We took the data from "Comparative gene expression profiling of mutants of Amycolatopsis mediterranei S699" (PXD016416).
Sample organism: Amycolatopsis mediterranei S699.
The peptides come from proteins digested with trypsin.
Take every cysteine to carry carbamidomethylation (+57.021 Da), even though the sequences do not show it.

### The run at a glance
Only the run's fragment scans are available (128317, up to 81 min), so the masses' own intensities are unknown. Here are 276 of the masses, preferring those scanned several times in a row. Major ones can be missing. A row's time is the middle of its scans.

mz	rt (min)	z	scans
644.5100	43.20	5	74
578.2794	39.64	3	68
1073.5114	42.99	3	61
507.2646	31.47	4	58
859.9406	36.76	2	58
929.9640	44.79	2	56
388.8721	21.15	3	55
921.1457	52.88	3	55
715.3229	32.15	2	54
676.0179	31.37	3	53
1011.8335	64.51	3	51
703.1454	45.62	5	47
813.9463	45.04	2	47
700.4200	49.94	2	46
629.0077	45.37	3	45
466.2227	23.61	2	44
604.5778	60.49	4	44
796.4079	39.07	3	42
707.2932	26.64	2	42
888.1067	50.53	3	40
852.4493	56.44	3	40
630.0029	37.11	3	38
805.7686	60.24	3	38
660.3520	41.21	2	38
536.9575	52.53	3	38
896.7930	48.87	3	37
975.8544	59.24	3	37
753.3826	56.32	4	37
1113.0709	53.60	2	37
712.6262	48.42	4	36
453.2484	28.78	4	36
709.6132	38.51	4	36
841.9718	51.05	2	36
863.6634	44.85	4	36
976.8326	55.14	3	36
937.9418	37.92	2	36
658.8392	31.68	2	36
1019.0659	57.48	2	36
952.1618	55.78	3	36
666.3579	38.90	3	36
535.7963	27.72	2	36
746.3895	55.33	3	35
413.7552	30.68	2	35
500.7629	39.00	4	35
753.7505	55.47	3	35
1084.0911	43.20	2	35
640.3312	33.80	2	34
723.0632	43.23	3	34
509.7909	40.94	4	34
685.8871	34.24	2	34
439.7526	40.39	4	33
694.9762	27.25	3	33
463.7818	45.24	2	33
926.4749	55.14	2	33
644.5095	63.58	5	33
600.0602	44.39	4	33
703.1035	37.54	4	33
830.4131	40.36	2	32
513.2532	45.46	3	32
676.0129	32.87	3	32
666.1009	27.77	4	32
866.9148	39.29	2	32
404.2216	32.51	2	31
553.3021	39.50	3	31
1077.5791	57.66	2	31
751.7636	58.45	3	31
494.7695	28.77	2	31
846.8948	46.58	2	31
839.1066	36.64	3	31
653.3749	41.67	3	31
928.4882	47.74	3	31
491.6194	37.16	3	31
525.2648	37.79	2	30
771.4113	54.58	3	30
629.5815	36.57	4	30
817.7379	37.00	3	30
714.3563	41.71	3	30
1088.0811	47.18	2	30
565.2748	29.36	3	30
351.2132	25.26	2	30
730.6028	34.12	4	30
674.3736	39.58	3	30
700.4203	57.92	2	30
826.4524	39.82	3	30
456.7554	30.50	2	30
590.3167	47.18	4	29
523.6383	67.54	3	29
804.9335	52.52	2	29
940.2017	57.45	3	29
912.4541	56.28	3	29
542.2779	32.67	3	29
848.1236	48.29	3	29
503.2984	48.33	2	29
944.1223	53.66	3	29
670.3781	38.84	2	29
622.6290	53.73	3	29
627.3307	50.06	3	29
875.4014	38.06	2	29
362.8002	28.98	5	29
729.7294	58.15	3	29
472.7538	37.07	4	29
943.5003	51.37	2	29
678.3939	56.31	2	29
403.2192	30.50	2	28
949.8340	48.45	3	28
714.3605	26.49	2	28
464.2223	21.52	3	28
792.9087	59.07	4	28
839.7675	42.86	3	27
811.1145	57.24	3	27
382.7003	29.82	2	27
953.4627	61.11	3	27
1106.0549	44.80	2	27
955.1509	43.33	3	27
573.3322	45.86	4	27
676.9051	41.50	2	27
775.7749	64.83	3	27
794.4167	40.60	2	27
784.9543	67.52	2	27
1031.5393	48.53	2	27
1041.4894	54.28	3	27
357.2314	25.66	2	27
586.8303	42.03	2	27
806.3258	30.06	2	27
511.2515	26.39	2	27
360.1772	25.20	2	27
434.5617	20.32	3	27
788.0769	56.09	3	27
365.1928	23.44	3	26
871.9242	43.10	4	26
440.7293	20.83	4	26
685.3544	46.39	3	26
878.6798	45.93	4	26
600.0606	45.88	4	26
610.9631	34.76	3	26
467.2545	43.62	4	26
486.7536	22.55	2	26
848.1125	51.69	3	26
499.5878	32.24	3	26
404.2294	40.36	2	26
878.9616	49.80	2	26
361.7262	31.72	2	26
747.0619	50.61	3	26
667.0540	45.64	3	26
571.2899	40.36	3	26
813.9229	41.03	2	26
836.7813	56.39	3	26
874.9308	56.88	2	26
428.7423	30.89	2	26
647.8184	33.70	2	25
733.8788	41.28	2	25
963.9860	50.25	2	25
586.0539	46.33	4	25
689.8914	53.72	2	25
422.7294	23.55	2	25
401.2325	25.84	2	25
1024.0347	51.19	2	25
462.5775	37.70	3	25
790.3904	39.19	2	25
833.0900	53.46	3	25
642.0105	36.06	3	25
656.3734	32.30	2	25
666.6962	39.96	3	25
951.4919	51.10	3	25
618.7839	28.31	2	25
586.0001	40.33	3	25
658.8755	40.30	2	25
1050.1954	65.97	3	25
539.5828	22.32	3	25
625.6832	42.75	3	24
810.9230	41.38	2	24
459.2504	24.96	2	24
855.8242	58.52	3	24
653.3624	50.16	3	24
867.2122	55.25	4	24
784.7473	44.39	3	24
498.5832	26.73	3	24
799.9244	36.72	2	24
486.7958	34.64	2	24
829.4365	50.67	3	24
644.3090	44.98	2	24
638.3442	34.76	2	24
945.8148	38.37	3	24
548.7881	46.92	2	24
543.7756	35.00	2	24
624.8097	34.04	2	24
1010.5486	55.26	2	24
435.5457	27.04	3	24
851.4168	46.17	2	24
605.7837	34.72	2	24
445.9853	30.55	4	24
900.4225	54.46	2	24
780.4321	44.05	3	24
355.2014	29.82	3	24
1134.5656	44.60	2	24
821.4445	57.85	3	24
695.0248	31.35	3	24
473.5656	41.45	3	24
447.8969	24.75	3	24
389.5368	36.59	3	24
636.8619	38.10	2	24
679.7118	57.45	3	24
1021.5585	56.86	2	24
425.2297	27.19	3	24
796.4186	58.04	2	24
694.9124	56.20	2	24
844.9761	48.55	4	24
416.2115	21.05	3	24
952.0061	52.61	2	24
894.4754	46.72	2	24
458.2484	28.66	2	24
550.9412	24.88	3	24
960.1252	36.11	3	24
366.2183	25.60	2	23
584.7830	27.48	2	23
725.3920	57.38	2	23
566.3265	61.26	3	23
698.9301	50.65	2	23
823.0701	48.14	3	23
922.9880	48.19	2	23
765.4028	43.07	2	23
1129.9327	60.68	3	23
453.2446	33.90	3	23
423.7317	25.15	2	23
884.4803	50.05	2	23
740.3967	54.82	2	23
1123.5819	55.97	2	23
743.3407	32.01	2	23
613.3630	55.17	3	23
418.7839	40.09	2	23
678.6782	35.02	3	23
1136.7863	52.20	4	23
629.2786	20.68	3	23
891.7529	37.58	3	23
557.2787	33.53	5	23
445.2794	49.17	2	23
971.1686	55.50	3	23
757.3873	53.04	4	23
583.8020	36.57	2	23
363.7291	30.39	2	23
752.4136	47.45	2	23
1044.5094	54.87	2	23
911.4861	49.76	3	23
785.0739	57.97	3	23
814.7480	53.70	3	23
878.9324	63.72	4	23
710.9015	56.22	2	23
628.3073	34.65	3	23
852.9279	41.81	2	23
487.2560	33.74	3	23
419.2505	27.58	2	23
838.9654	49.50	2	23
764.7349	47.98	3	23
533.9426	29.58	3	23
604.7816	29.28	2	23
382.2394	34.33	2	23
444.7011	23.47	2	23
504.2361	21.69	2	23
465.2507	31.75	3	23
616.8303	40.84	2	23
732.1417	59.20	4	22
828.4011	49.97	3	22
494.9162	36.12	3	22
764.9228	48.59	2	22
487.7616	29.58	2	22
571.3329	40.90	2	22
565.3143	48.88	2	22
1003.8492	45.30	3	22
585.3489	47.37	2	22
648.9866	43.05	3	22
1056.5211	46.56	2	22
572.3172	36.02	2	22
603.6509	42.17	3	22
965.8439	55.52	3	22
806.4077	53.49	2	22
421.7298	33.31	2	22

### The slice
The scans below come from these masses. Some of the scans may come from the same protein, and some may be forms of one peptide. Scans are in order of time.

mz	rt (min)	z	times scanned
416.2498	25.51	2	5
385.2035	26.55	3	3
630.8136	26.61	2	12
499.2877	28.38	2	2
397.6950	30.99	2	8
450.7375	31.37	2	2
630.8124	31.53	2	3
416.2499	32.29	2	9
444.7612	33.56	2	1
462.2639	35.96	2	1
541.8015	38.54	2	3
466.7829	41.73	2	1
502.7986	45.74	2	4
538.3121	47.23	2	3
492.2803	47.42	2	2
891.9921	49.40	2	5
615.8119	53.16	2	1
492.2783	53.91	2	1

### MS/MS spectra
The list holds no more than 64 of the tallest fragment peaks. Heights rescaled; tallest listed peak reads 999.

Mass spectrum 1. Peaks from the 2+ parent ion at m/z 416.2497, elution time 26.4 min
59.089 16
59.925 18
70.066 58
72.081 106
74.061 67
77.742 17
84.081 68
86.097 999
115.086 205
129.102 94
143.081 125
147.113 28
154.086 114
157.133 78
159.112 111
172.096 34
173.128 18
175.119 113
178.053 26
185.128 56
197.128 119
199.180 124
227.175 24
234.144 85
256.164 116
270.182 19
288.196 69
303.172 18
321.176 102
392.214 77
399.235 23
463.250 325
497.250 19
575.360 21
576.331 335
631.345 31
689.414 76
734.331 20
First choice: AAILAASSK
Confidence in the match: 0.99
Source protein: ATPase (RAM_43965, A0A9R0P6T5)
What each peak is:
* 86.097 = Imm-L/I
* 576.331 = y6
* 463.250 = y5
* 115.086 = a2
* 143.081 = b2
* 199.180 = int. IL-CO
* 256.164 = b3
* 321.176 = y3
* 129.102 = y1-H2O
* 234.144 = y2
* 157.133 = int. AI-CO
* 392.214 = y4
* 689.414 = y7
* 84.081 = Imm-K-NH3
* 185.128 = int. AI
* 147.113 = y1
* 227.175 = int. IL

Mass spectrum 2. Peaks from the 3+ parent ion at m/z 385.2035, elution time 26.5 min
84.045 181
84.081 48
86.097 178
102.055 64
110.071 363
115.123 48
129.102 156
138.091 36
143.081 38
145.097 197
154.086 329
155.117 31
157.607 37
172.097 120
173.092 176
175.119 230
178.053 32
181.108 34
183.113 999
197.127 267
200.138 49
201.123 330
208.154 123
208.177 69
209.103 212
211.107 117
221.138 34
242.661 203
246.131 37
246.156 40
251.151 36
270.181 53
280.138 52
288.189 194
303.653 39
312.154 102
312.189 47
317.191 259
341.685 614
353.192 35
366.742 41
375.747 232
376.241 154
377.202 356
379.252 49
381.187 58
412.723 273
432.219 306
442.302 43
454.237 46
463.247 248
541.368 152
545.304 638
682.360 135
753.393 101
First choice: EVTAAHLDAAR
Confidence in the match: 0.99
Source protein: ATPase (RAM_43965, A0A9R0P6T5)
What each peak is:
* 545.304 = y5
* 341.685 = y6++
* 110.071 = Imm-H
* 377.202 = y7++
* 201.123 = a2
* 432.219 = y4
* 412.723 = y8++
* 317.191 = y3
* 463.247 = y9++
* 175.119 = y1
* 209.103 = int. AH
* 145.097 = int. TA-CO
* 84.045 = Imm-E-H2O
* 86.097 = Imm-L/I
* 173.092 = int. TA
* 682.360 = y6
* 211.107 = b2-H2O
* 312.154 = b3-H2O
* 753.393 = y7
* 102.055 = a1
* 381.187 = int. TAAH
* 280.138 = int. AAH
* 454.237 = b5-H2O
* 246.156 = y2
* 143.081 = int. AA
* 251.151 = int. HL
* 181.108 = int. AH-CO

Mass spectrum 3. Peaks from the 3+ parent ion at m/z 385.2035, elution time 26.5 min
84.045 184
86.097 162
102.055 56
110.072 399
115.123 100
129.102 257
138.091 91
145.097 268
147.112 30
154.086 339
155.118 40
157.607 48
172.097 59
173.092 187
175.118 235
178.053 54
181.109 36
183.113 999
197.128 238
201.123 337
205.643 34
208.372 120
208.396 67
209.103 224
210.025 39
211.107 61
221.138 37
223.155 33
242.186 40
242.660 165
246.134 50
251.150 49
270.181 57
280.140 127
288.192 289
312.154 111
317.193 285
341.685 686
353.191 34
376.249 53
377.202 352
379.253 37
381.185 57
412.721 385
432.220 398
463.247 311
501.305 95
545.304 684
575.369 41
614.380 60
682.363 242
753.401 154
Same precursor as scan 2 and at about the same time. The peaks in common include that scan's y4, y5, y6, y6++, y7, y7++, y8++ and y9++.
First choice: EVTAAHLDAAR
Confidence in the match: 0.99
Source protein: ATPase (RAM_43965, A0A9R0P6T5)
What each peak is:
* 341.685 = y6++
* 545.304 = y5
* 110.072 = Imm-H
* 432.220 = y4
* 412.721 = y8++
* 377.202 = y7++
* 201.123 = a2
* 463.247 = y9++
* 317.193 = y3
* 145.097 = int. TA-CO
* 682.363 = y6
* 175.118 = y1
* 209.103 = int. AH
* 173.092 = int. TA
* 84.045 = Imm-E-H2O
* 86.097 = Imm-L/I
* 753.401 = y7
* 280.140 = int. AAH
* 312.154 = b3-H2O
* 211.107 = b2-H2O
* 381.185 = int. TAAH
* 102.055 = a1
* 251.150 = int. HL
* 181.109 = int. AH-CO
* 223.155 = int. HL-CO

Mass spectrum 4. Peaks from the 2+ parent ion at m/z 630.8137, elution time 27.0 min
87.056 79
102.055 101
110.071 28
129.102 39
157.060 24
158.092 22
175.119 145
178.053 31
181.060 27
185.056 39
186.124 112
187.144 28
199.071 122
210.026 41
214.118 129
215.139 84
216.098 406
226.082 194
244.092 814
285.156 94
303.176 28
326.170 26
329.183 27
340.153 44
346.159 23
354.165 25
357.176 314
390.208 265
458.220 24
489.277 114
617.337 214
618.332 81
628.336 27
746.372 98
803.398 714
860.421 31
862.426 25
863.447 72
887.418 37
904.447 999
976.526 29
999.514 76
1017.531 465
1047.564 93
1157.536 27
First choice: NELTGEQVSQR
Confidence in the match: 0.99
Source protein: Phenazine biosynthesis PhzC/PhzF protein (RAM_43660, A0A9R0UDK7)
What each peak is:
* 904.447 = y8
* 244.092 = b2
* 803.398 = y7
* 1017.531 = y9
* 216.098 = a2
* 357.176 = b3
* 390.208 = y3
* 617.337 = y5
* 226.082 = b2-H2O
* 175.119 = y1
* 489.277 = y4
* 102.055 = Imm-E
* 746.372 = y6
* 215.139 = int. LT
* 87.056 = a1
* 999.514 = y9-H2O
* 340.153 = b3-NH3
* 887.418 = y8-NH3
* 303.176 = y2
* 187.144 = int. LT-CO
* 329.183 = a3
* 458.220 = b4
* 158.092 = y1-NH3

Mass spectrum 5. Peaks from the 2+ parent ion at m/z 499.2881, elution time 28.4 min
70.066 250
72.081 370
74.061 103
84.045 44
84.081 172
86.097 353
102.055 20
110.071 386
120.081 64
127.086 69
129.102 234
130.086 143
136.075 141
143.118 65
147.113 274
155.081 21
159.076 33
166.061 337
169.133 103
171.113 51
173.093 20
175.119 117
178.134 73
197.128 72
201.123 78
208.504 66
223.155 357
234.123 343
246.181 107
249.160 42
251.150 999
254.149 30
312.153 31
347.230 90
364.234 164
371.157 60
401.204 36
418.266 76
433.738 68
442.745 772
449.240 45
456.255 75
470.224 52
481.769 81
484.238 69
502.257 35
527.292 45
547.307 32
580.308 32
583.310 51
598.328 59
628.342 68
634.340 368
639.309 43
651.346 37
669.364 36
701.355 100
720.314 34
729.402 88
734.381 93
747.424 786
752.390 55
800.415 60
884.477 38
First choice: LHLSEATVK
Confidence in the match: 0.95
Source protein: Two-component system response regulator (RAM_42805, A0A9R0P634)
What each peak is:
* 251.150 = b2
* 747.424 = y7
* 442.745 = y8++
* 110.071 = Imm-H
* 72.081 = Imm-V
* 634.340 = y6
* 223.155 = a2
* 86.097 = Imm-L/I
* 147.113 = y1
* 129.102 = y1-H2O
* 84.081 = Imm-K-NH3
* 364.234 = b3
* 130.086 = y1-NH3
* 246.181 = y2
* 74.061 = Imm-T
* 734.381 = b7-H2O
* 347.230 = y3
* 201.123 = y4-NH3++
* 418.266 = y4
* 433.738 = y8-H2O++
* 752.390 = b7
* 84.045 = Imm-E-H2O
* 884.477 = y8
* 651.346 = b6
* 580.308 = b5
* 547.307 = y5
* 155.081 = int. AT-H2O
* 173.093 = int. AT
* 102.055 = Imm-E
Likely interfering peptide: DLTAAAPPSR (2+), giving y1 175.119, b4 401.204, y4 456.255, y5 527.292, y6 598.328, y7 669.364

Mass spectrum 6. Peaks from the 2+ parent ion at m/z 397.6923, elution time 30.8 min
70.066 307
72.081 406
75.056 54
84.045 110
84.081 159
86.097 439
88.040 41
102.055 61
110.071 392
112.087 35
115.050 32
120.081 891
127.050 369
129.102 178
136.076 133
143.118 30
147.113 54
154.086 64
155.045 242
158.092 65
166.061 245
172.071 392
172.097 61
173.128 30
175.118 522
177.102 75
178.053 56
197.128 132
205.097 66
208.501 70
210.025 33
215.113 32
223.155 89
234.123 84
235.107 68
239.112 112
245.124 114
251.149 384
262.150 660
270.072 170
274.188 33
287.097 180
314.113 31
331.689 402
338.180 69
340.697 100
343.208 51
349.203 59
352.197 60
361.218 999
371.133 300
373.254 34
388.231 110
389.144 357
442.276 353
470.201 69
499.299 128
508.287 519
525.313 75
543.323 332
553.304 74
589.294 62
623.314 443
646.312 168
First choice: GNDFVSR
Confidence in the match: 0.99
Source protein: Phenazine biosynthesis PhzC/PhzF protein (RAM_43660, A0A9R0UDK7)
What each peak is:
* 361.218 = y3
* 120.081 = Imm-F
* 262.150 = y2
* 175.118 = y1
* 508.287 = y4
* 623.314 = y5
* 72.081 = Imm-V
* 172.071 = b2
* 155.045 = b2-NH3
* 287.097 = b3
* 270.072 = b3-NH3
* 245.124 = y2-NH3
* 158.092 = y1-NH3
* 343.208 = y3-H2O
* 88.040 = Imm-D
* 112.087 = Imm-R-NH3

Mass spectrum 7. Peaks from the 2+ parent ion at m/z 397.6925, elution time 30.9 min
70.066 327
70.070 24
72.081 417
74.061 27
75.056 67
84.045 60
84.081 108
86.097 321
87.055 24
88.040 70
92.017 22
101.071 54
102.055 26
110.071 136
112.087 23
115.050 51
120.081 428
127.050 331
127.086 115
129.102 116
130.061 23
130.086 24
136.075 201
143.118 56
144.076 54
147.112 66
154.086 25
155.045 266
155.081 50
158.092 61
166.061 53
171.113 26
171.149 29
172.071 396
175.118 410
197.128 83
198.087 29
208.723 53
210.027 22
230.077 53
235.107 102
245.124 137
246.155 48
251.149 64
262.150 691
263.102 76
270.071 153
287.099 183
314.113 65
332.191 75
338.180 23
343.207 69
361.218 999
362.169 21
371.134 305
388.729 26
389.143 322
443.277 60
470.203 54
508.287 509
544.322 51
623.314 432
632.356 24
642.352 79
Same precursor as scan 6 and at about the same time. The peaks in common include that scan's b2, b3, y1, y2, y3, y4 and y5.
First choice: GNDFVSR
Confidence in the match: 0.99
Source protein: Phenazine biosynthesis PhzC/PhzF protein (RAM_43660, A0A9R0UDK7)
What each peak is:
* 361.218 = y3
* 262.150 = y2
* 508.287 = y4
* 623.314 = y5
* 120.081 = Imm-F
* 72.081 = Imm-V
* 175.118 = y1
* 172.071 = b2
* 155.045 = b2-NH3
* 287.099 = b3
* 270.071 = b3-NH3
* 245.124 = y2-NH3
* 235.107 = int. DF-CO
* 263.102 = int. DF
* 88.040 = Imm-D
* 343.207 = y3-H2O
* 158.092 = y1-NH3
* 144.076 = a2
* 230.077 = int. ND
* 87.055 = Imm-N
* 112.087 = Imm-R-NH3
* 362.169 = int. DFV

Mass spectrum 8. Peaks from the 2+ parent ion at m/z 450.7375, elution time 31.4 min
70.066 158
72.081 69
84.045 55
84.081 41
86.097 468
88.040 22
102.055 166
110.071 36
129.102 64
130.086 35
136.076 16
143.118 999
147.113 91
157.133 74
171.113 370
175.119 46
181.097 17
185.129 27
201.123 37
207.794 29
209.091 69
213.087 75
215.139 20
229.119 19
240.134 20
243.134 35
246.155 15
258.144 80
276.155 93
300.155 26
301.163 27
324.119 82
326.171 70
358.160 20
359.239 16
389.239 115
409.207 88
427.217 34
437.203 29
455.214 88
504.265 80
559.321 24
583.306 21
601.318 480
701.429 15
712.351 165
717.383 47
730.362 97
First choice: GLEPDLEK
Confidence in the match: 0.99
Source protein: Phenazine biosynthesis PhzC/PhzF protein (RAM_43660, A0A9R0UDK7)
What each peak is:
* 143.118 = a2
* 601.318 = y5
* 86.097 = Imm-L/I
* 171.113 = b2
* 102.055 = Imm-E
* 712.351 = y6-H2O
* 70.066 = Imm-P
* 389.239 = y3
* 730.362 = y6
* 276.155 = y2
* 147.113 = y1
* 455.214 = int. LEPD
* 258.144 = y2-H2O
* 504.265 = y4
* 213.087 = int. PD
* 326.171 = int. PDL
* 129.102 = y1-H2O
* 84.045 = Imm-E-H2O
* 84.081 = Imm-K-NH3
* 201.123 = int. DL-CO
* 130.086 = y1-NH3
* 243.134 = int. LE
* 301.163 = y5++
* 300.155 = b3
* 88.040 = Imm-D
* 583.306 = y5-H2O
* 215.139 = int. LE-CO
* 358.160 = int. DLE
* 229.119 = int. DL

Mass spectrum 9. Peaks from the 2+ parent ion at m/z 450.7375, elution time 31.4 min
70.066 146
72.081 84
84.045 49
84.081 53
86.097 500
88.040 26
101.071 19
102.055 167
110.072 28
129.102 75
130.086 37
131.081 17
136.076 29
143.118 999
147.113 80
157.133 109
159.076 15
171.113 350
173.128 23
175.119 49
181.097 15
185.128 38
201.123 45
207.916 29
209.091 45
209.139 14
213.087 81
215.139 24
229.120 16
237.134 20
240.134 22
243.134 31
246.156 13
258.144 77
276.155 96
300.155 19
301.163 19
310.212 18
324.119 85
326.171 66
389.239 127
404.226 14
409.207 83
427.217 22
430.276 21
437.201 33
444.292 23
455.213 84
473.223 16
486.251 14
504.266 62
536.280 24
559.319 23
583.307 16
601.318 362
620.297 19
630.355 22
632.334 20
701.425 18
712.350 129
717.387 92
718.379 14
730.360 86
Same precursor as scan 8 and at about the same time. Shared peaks include that scan's b3, y1, y2, y3, y4, y5, y5++ and y6.
First choice: GLEPDLEK
Confidence in the match: 0.99
Source protein: Phenazine biosynthesis PhzC/PhzF protein (RAM_43660, A0A9R0UDK7)
What each peak is:
* 143.118 = a2
* 86.097 = Imm-L/I
* 601.318 = y5
* 171.113 = b2
* 102.055 = Imm-E
* 70.066 = Imm-P
* 712.350 = y6-H2O
* 389.239 = y3
* 276.155 = y2
* 730.360 = y6
* 455.213 = int. LEPD
* 213.087 = int. PD
* 147.113 = y1
* 258.144 = y2-H2O
* 129.102 = y1-H2O
* 326.171 = int. PDL
* 504.266 = y4
* 84.081 = Imm-K-NH3
* 84.045 = Imm-E-H2O
* 201.123 = int. DL-CO
* 130.086 = y1-NH3
* 243.134 = int. LE
* 88.040 = Imm-D
* 215.139 = int. LE-CO
* 300.155 = b3
* 301.163 = y5++
* 229.120 = int. DL
* 583.307 = y5-H2O
* 486.251 = y4-H2O
Likely interfering peptide: ALSAELAAR (2+), giving y1 175.119, b2 185.128, y2 246.156, y4 430.276, y5 559.319, y6 630.355, y7 717.387

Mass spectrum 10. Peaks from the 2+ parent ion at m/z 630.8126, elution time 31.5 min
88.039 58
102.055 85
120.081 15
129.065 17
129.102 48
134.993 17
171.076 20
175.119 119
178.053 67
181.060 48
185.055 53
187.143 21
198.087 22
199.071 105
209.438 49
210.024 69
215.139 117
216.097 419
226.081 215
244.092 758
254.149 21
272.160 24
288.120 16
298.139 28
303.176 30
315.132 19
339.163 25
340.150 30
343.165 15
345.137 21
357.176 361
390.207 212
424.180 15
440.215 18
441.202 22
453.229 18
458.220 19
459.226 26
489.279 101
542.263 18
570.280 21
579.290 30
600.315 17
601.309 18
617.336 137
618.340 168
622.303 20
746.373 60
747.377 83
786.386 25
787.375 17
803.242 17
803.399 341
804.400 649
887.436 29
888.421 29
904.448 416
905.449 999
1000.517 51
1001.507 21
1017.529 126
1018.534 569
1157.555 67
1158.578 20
Same precursor as scan 4, but 5 min later. Shared peaks include that scan's y2, y3, y4, y5, y6, y7, y8 and y9.
First choice: NELTGEQVSQR
Confidence in the match: 0.99
Source protein: Phenazine biosynthesis PhzC/PhzF protein (RAM_43660, A0A9R0UDK7)
What each peak is:
* 244.092 = b2
* 216.097 = a2
* 904.448 = y8
* 357.176 = b3
* 803.399 = y7
* 226.081 = b2-H2O
* 390.207 = y3
* 617.336 = y5
* 1017.529 = y9
* 175.119 = y1
* 215.139 = int. LT
* 489.279 = y4
* 102.055 = Imm-E
* 746.373 = y6
* 303.176 = y2
* 340.150 = b3-NH3
* 339.163 = b3-H2O
* 272.160 = int. LTG
* 254.149 = int. LTG-H2O
* 187.143 = int. LT-CO
* 622.303 = precursor-NH3++
* 315.132 = int. GEQ
* 458.220 = b4
* 440.215 = b4-H2O
* 600.315 = y5-NH3
* 288.120 = int. TGE

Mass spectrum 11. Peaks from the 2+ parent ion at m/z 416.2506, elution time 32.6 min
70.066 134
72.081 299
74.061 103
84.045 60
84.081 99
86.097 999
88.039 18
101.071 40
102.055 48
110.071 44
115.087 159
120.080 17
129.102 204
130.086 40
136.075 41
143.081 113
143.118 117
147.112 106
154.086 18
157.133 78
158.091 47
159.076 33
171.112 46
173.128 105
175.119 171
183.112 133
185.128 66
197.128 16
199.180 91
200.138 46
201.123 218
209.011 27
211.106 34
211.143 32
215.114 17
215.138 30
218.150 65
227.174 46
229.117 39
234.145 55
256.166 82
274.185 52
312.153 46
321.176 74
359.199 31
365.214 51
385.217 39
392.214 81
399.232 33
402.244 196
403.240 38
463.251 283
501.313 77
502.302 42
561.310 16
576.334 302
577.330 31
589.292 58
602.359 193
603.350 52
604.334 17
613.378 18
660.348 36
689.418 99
The same precursor as scan 1, but 6 min later. Shared peaks include that scan's b3, y1, y2, y3, y4, y5, y6 and y7.
First choice: AAILAASSK
Confidence in the match: 0.99
Source protein: ATPase (RAM_43965, A0A9R0P6T5)
What each peak is:
* 86.097 = Imm-L/I
* 576.334 = y6
* 463.251 = y5
* 129.102 = y1-H2O
* 115.087 = a2
* 143.081 = b2
* 147.112 = y1
* 84.081 = Imm-K-NH3
* 689.418 = y7
* 256.166 = b3
* 392.214 = y4
* 321.176 = y3
* 234.145 = y2
* 130.086 = y1-NH3

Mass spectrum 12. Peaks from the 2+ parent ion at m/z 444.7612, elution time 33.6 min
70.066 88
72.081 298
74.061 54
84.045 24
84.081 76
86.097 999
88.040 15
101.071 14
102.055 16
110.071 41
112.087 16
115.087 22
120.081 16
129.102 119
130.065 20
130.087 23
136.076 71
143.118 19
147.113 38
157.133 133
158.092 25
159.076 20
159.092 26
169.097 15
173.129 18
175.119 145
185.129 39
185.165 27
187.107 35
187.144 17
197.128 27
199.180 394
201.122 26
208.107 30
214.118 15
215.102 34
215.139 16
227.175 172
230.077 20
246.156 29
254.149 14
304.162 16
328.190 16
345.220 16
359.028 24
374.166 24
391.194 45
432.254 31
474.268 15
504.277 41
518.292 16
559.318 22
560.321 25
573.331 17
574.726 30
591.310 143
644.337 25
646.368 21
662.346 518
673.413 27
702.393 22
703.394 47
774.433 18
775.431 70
First choice: LLASLSER
Confidence in the match: 0.99
Source protein: Two-component system response regulator (RAM_42805, A0A9R0P634)
What each peak is:
* 86.097 = Imm-L/I
* 662.346 = y6
* 199.180 = a2
* 227.175 = b2
* 175.119 = y1
* 591.310 = y5
* 157.133 = int. LA-CO
* 775.431 = y7
* 391.194 = y3
* 504.277 = y4
* 185.129 = int. LA
* 201.122 = int. SL
* 644.337 = y6-H2O
* 158.092 = y1-NH3
* 84.045 = Imm-E-H2O
* 374.166 = y3-NH3
* 159.076 = int. AS
* 173.129 = int. SL-CO
* 304.162 = y2
* 102.055 = Imm-E
* 112.087 = Imm-R-NH3

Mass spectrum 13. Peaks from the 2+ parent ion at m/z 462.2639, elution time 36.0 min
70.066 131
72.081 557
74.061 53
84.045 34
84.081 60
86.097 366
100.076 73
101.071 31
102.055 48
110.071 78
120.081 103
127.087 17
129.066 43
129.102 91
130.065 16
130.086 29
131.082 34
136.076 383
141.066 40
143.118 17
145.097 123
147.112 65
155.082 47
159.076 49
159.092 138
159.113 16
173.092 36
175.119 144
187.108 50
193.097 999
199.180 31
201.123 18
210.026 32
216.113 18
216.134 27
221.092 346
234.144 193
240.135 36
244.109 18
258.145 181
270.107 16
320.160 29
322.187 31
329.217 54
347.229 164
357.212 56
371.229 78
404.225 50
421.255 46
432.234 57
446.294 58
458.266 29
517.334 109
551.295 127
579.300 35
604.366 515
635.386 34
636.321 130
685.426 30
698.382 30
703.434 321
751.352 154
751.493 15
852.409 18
First choice: GYVSAVLSK
Confidence in the match: 0.99
Source protein: Two-component system response regulator (RAM_42805, A0A9R0P634)
What each peak is:
* 193.097 = a2
* 72.081 = Imm-V
* 604.366 = y6
* 136.076 = Imm-Y
* 86.097 = Imm-L/I
* 221.092 = b2
* 703.434 = y7
* 234.144 = y2
* 258.145 = int. VSA
* 347.229 = y3
* 517.334 = y5
* 129.102 = y1-H2O
* 371.229 = int. SAVL
* 147.112 = y1
* 84.081 = Imm-K-NH3
* 446.294 = y4
* 357.212 = int. VSAV
* 329.217 = y3-H2O
* 187.108 = int. VS
* 159.076 = int. SA
* 141.066 = int. SA-H2O
* 240.135 = int. VSA-H2O
* 131.082 = int. SA-CO
* 685.426 = y7-H2O
* 320.160 = b3
* 130.086 = y1-NH3
* 216.134 = y2-H2O
* 201.123 = int. LS
* 159.113 = int. VS-CO

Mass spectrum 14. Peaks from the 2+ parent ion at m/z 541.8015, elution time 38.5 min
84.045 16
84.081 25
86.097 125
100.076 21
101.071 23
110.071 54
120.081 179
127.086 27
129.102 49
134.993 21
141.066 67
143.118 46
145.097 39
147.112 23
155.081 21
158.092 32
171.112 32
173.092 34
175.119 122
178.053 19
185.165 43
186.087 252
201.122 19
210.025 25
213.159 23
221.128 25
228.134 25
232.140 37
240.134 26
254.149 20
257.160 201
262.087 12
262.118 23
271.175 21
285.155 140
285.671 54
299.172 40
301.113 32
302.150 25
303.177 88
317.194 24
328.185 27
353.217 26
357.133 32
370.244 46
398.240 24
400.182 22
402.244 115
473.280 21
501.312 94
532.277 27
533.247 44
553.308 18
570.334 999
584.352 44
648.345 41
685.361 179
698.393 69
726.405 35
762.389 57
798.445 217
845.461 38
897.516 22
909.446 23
First choice: GGAVLDPGVAAR
Confidence in the match: 0.99
Source protein: Two-component system response regulator (RAM_42805, A0A9R0P634)
What each peak is:
* 570.334 = y6
* 186.087 = b3
* 798.445 = y8
* 257.160 = a4
* 685.361 = y7
* 285.155 = b4
* 86.097 = Imm-L/I
* 175.119 = y1
* 285.671 = y6++
* 143.118 = int. AV-CO
* 370.244 = a5
* 185.165 = int. VL-CO
* 299.172 = int. GVAA
* 171.112 = int. AV
* 158.092 = a3
* 127.086 = int. PG-CO
* 328.185 = int. VLD
* 228.134 = int. GAV
* 317.194 = y3
* 398.240 = b5
* 213.159 = int. VL
* 897.516 = y9
* 155.081 = int. PG
* 473.280 = y5
* 254.149 = int. PGV
* 553.308 = y6-NH3
Likely interfering peptide: ATFNM[Oxidation]VVAGR (2+), giving b2 173.092, y2 232.140, y3 303.177, y4 402.244, y5 501.312, y6 648.345, y7 762.389

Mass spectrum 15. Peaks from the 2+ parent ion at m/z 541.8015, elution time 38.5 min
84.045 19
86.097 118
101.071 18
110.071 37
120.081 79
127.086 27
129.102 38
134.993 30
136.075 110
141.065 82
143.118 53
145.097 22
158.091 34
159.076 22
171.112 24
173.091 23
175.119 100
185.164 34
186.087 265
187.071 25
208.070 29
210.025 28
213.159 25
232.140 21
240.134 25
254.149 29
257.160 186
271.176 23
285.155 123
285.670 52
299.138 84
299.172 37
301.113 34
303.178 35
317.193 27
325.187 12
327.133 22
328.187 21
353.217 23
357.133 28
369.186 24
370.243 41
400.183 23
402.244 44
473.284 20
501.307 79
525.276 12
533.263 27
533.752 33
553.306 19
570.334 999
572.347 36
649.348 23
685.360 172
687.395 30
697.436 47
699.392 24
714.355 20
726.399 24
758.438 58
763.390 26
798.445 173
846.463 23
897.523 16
The same precursor as scan 14 and at about the same time. Shared peaks include that scan's b4, y1, y3, y5, y6, y6++, y7 and y8.
First choice: GGAVLDPGVAAR
Confidence in the match: 0.99
Source protein: Two-component system response regulator (RAM_42805, A0A9R0P634)
What each peak is:
* 570.334 = y6
* 186.087 = b3
* 257.160 = a4
* 798.445 = y8
* 685.360 = y7
* 285.155 = b4
* 86.097 = Imm-L/I
* 175.119 = y1
* 143.118 = int. AV-CO
* 285.670 = y6++
* 299.172 = int. GVAA
* 158.091 = a3
* 185.164 = int. VL-CO
* 254.149 = int. PGV
* 317.193 = y3
* 213.159 = int. VL
* 171.112 = int. AV
* 328.187 = int. VLD
* 473.284 = y5
* 553.306 = y6-NH3
* 325.187 = int. PGVA

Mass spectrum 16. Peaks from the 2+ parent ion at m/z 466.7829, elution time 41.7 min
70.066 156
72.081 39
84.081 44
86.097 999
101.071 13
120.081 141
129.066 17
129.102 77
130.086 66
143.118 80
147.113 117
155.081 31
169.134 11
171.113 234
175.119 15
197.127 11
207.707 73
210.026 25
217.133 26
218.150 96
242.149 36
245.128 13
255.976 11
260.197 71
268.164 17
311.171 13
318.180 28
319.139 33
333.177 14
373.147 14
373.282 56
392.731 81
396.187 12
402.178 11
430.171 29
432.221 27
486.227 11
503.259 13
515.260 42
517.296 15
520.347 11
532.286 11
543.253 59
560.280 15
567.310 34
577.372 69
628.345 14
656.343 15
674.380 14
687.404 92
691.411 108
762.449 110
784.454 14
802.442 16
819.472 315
First choice: LGANGFLLK
Confidence in the match: 0.99
Source protein: Two-component system response regulator (RAM_42805, A0A9R0P634)
What each peak is:
* 86.097 = Imm-L/I
* 819.472 = y8
* 171.113 = b2
* 120.081 = Imm-F
* 147.113 = y1
* 762.449 = y7
* 691.411 = y6
* 143.118 = a2
* 129.102 = y1-H2O
* 260.197 = y2
* 577.372 = y5
* 130.086 = y1-NH3
* 543.253 = b6-NH3
* 373.282 = y3
* 84.081 = Imm-K-NH3
* 242.149 = b3
* 319.139 = int. NGF
* 318.180 = int. GFL
* 432.221 = int. NGFL
* 129.066 = int. GA
* 802.442 = y8-NH3
* 560.280 = b6
* 656.343 = b7-NH3
* 674.380 = y6-NH3
* 101.071 = int. GA-CO
* 396.187 = b5-NH3
* 532.286 = a6
* 520.347 = y4
Likely interfering peptide: FPGLALDAK (2+), giving y2 218.150, b2 245.128, y3 333.177, y5 517.296, y7 687.404, y8 784.454

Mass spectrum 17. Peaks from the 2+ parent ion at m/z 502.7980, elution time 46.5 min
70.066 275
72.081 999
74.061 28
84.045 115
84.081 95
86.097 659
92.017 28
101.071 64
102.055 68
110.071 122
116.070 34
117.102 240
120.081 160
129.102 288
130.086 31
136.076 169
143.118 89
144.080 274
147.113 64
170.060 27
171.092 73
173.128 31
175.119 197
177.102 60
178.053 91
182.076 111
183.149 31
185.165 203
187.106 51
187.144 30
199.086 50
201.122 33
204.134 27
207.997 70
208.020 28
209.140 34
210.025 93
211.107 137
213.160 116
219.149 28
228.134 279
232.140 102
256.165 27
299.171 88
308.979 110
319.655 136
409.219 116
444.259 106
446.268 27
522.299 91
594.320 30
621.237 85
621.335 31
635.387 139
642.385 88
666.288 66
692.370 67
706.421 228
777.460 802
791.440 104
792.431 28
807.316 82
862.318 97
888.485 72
First choice: VQAALLAYR
Confidence in the match: 0.99
Source protein: Two-component system response regulator (RAM_42805, A0A9R0P634)
What each peak is:
* 72.081 = Imm-V
* 777.460 = y7
* 86.097 = Imm-L/I
* 228.134 = b2
* 706.421 = y6
* 175.119 = y1
* 136.076 = Imm-Y
* 635.387 = y5
* 211.107 = b2-NH3
* 409.219 = y3
* 84.045 = Imm-Q-NH3
* 522.299 = y4
* 299.171 = b3
* 888.485 = y8-NH3
* 101.071 = Imm-Q
* 256.165 = int. AAL

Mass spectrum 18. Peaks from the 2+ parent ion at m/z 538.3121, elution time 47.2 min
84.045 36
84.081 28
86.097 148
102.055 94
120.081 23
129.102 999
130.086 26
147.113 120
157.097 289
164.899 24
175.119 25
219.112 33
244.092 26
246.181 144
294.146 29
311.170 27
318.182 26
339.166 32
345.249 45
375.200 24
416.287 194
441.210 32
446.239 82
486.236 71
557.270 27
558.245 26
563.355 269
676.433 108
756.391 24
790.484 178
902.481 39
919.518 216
First choice: GVENLFAVVK
Confidence in the match: 0.99
Source protein: Phenazine biosynthesis PhzC/PhzF protein (RAM_43660, A0A9R0UDK7)
What each peak is:
* 129.102 = a2
* 157.097 = b2
* 563.355 = y5
* 919.518 = y8
* 416.287 = y4
* 790.484 = y7
* 86.097 = Imm-L/I
* 246.181 = y2
* 147.113 = y1
* 676.433 = y6
* 102.055 = Imm-E
* 446.239 = int. NLFA
* 345.249 = y3
* 84.045 = Imm-E-H2O
* 219.112 = int. FA
* 84.081 = Imm-K-NH3
* 244.092 = int. EN
* 130.086 = y1-NH3
* 318.182 = int. FAV
* 375.200 = int. NLF
* 120.081 = Imm-F

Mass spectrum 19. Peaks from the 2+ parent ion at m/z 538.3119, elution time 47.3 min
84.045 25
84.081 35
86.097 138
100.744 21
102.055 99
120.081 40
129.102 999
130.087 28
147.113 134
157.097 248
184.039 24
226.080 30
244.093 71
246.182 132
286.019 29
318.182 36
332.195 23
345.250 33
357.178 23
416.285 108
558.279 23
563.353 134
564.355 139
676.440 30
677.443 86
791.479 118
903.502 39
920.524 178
The same precursor as scan 18 and at about the same time. Recurring here: that scan's b2, y1, y2, y3, y4, y5 and y6.
First choice: GVENLFAVVK
Confidence in the match: 0.99
Source protein: Phenazine biosynthesis PhzC/PhzF protein (RAM_43660, A0A9R0UDK7)
What each peak is:
* 129.102 = a2
* 157.097 = b2
* 86.097 = Imm-L/I
* 147.113 = y1
* 563.353 = y5
* 246.182 = y2
* 416.285 = y4
* 102.055 = Imm-E
* 244.093 = int. EN
* 120.081 = Imm-F
* 318.182 = int. FAV
* 84.081 = Imm-K-NH3
* 345.250 = y3
* 226.080 = int. EN-H2O
* 676.440 = y6
* 130.087 = y1-NH3
* 84.045 = Imm-E-H2O
* 332.195 = int. LFA
* 357.178 = int. ENL

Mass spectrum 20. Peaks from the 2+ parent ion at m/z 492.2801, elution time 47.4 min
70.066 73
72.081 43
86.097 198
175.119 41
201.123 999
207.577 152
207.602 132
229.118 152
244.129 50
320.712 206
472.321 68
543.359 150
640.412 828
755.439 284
First choice: DIDPAALLR
Confidence in the match: 0.99
Source protein: Two-component system response regulator (RAM_42805, A0A9R0P634)
What each peak is:
* 201.123 = a2
* 640.412 = y6
* 755.439 = y7
* 320.712 = y6++
* 86.097 = Imm-L/I
* 229.118 = b2
* 543.359 = y5
* 70.066 = Imm-P
* 472.321 = y4
* 175.119 = y1

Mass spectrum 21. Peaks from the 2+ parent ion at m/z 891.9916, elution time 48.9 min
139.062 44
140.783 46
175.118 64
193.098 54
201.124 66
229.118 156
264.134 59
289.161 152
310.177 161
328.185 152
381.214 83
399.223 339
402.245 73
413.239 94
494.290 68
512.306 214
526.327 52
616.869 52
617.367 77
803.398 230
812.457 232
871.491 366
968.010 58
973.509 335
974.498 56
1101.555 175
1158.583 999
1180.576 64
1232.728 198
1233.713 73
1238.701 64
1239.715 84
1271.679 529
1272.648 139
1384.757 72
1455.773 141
First choice: EVVALIGQGLSNAEIGGR
Confidence in the match: 0.99
Source protein: Two-component system response regulator (RAM_42805, A0A9R0P634)
What each peak is:
* 1158.583 = y12
* 1271.679 = y13
* 399.223 = b4
* 973.509 = y10
* 803.398 = y8
* 512.306 = b5
* 1101.555 = y11
* 310.177 = b3-H2O
* 229.118 = b2
* 289.161 = y3
* 328.185 = b3
* 1455.773 = y15
* 381.214 = b4-H2O
* 402.245 = y4
* 1384.757 = y14
* 494.290 = b5-H2O
* 201.124 = a2
* 175.118 = y1

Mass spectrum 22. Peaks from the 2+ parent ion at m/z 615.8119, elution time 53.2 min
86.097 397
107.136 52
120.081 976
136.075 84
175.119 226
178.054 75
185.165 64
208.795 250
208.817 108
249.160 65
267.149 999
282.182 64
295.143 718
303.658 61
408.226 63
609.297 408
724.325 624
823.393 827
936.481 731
First choice: FFIVDAFTDR
Confidence in the match: 0.99
Source protein: Phenazine biosynthesis PhzC/PhzF protein (RAM_43660, A0A9R0UDK7)
What each peak is:
* 267.149 = a2
* 120.081 = Imm-F
* 823.393 = y7
* 936.481 = y8
* 295.143 = b2
* 724.325 = y6
* 609.297 = y5
* 86.097 = Imm-L/I
* 175.119 = y1
* 408.226 = b3

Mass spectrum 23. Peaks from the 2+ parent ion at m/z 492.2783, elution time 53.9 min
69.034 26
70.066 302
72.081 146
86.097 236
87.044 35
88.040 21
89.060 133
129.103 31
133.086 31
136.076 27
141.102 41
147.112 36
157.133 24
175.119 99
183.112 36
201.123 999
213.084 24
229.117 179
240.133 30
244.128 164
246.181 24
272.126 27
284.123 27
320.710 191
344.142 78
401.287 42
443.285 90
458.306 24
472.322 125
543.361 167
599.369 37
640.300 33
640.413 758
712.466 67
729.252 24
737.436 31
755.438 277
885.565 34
The same precursor as scan 20, but 7 min later. Shared peaks include that scan's b2, y1, y4, y5, y6, y6++ and y7.
First choice: DIDPAALLR
Confidence in the match: 0.99
Source protein: Two-component system response regulator (RAM_42805, A0A9R0P634)
What each peak is:
* 201.123 = a2
* 640.413 = y6
* 70.066 = Imm-P
* 755.438 = y7
* 86.097 = Imm-L/I
* 320.710 = y6++
* 229.117 = b2
* 543.361 = y5
* 472.322 = y4
* 175.119 = y1
* 344.142 = b3
* 401.287 = y3
* 737.436 = y7-H2O
* 240.133 = int. PAA
* 284.123 = int. DPA
* 213.084 = int. DP
* 88.040 = a1

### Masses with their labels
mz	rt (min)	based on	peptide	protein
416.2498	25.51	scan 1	AAILAASSK	ATPase (A0A9R0P6T5)
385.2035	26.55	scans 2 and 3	EVTAAHLDAAR	ATPase (A0A9R0P6T5)
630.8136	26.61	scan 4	NELTGEQVSQR	Phenazine biosynthesis PhzC/PhzF protein (A0A9R0UDK7)
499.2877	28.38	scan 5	LHLSEATVK	Two-component system response regulator (A0A9R0P634)
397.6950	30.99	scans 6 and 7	GNDFVSR	Phenazine biosynthesis PhzC/PhzF protein (A0A9R0UDK7)
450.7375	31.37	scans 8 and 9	GLEPDLEK	Phenazine biosynthesis PhzC/PhzF protein (A0A9R0UDK7)
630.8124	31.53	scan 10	NELTGEQVSQR	Phenazine biosynthesis PhzC/PhzF protein (A0A9R0UDK7)
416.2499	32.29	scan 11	AAILAASSK	ATPase (A0A9R0P6T5)
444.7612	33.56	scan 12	LLASLSER	Two-component system response regulator (A0A9R0P634)
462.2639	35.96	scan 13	GYVSAVLSK	Two-component system response regulator (A0A9R0P634)
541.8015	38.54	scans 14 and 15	GGAVLDPGVAAR	Two-component system response regulator (A0A9R0P634)
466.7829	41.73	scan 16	LGANGFLLK	Two-component system response regulator (A0A9R0P634)
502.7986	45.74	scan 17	VQAALLAYR	Two-component system response regulator (A0A9R0P634)
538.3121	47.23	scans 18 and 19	GVENLFAVVK	Phenazine biosynthesis PhzC/PhzF protein (A0A9R0UDK7)
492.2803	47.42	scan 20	DIDPAALLR	Two-component system response regulator (A0A9R0P634)
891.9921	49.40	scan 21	EVVALIGQGLSNAEIGGR	Two-component system response regulator (A0A9R0P634)
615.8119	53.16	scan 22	FFIVDAFTDR	Phenazine biosynthesis PhzC/PhzF protein (A0A9R0UDK7)
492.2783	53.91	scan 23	DIDPAALLR	Two-component system response regulator (A0A9R0P634)

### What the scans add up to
- Scans 1, 2, 3 and 11: 2 peptides of ATPase (RAM_43965, A0A9R0P6T5). These scans cover residues 667-675 and 720-730 of its 755 residues.
- Scans 4, 6, 7, 8, 9, 10, 18, 19 and 22: 5 peptides of Phenazine biosynthesis PhzC/PhzF protein (RAM_43660, A0A9R0UDK7). These scans cover residues 3-12, 134-143, 150-157, 172-178 and 210-220 of its 249 residues.
- Scans 5, 12, 13, 14, 15, 16, 17, 20, 21 and 23: 8 peptides of Two-component system response regulator (RAM_42805, A0A9R0P634). These scans cover residues 97-114, 122-133, 151-158, 161-196 and 203-211 of its 217 residues.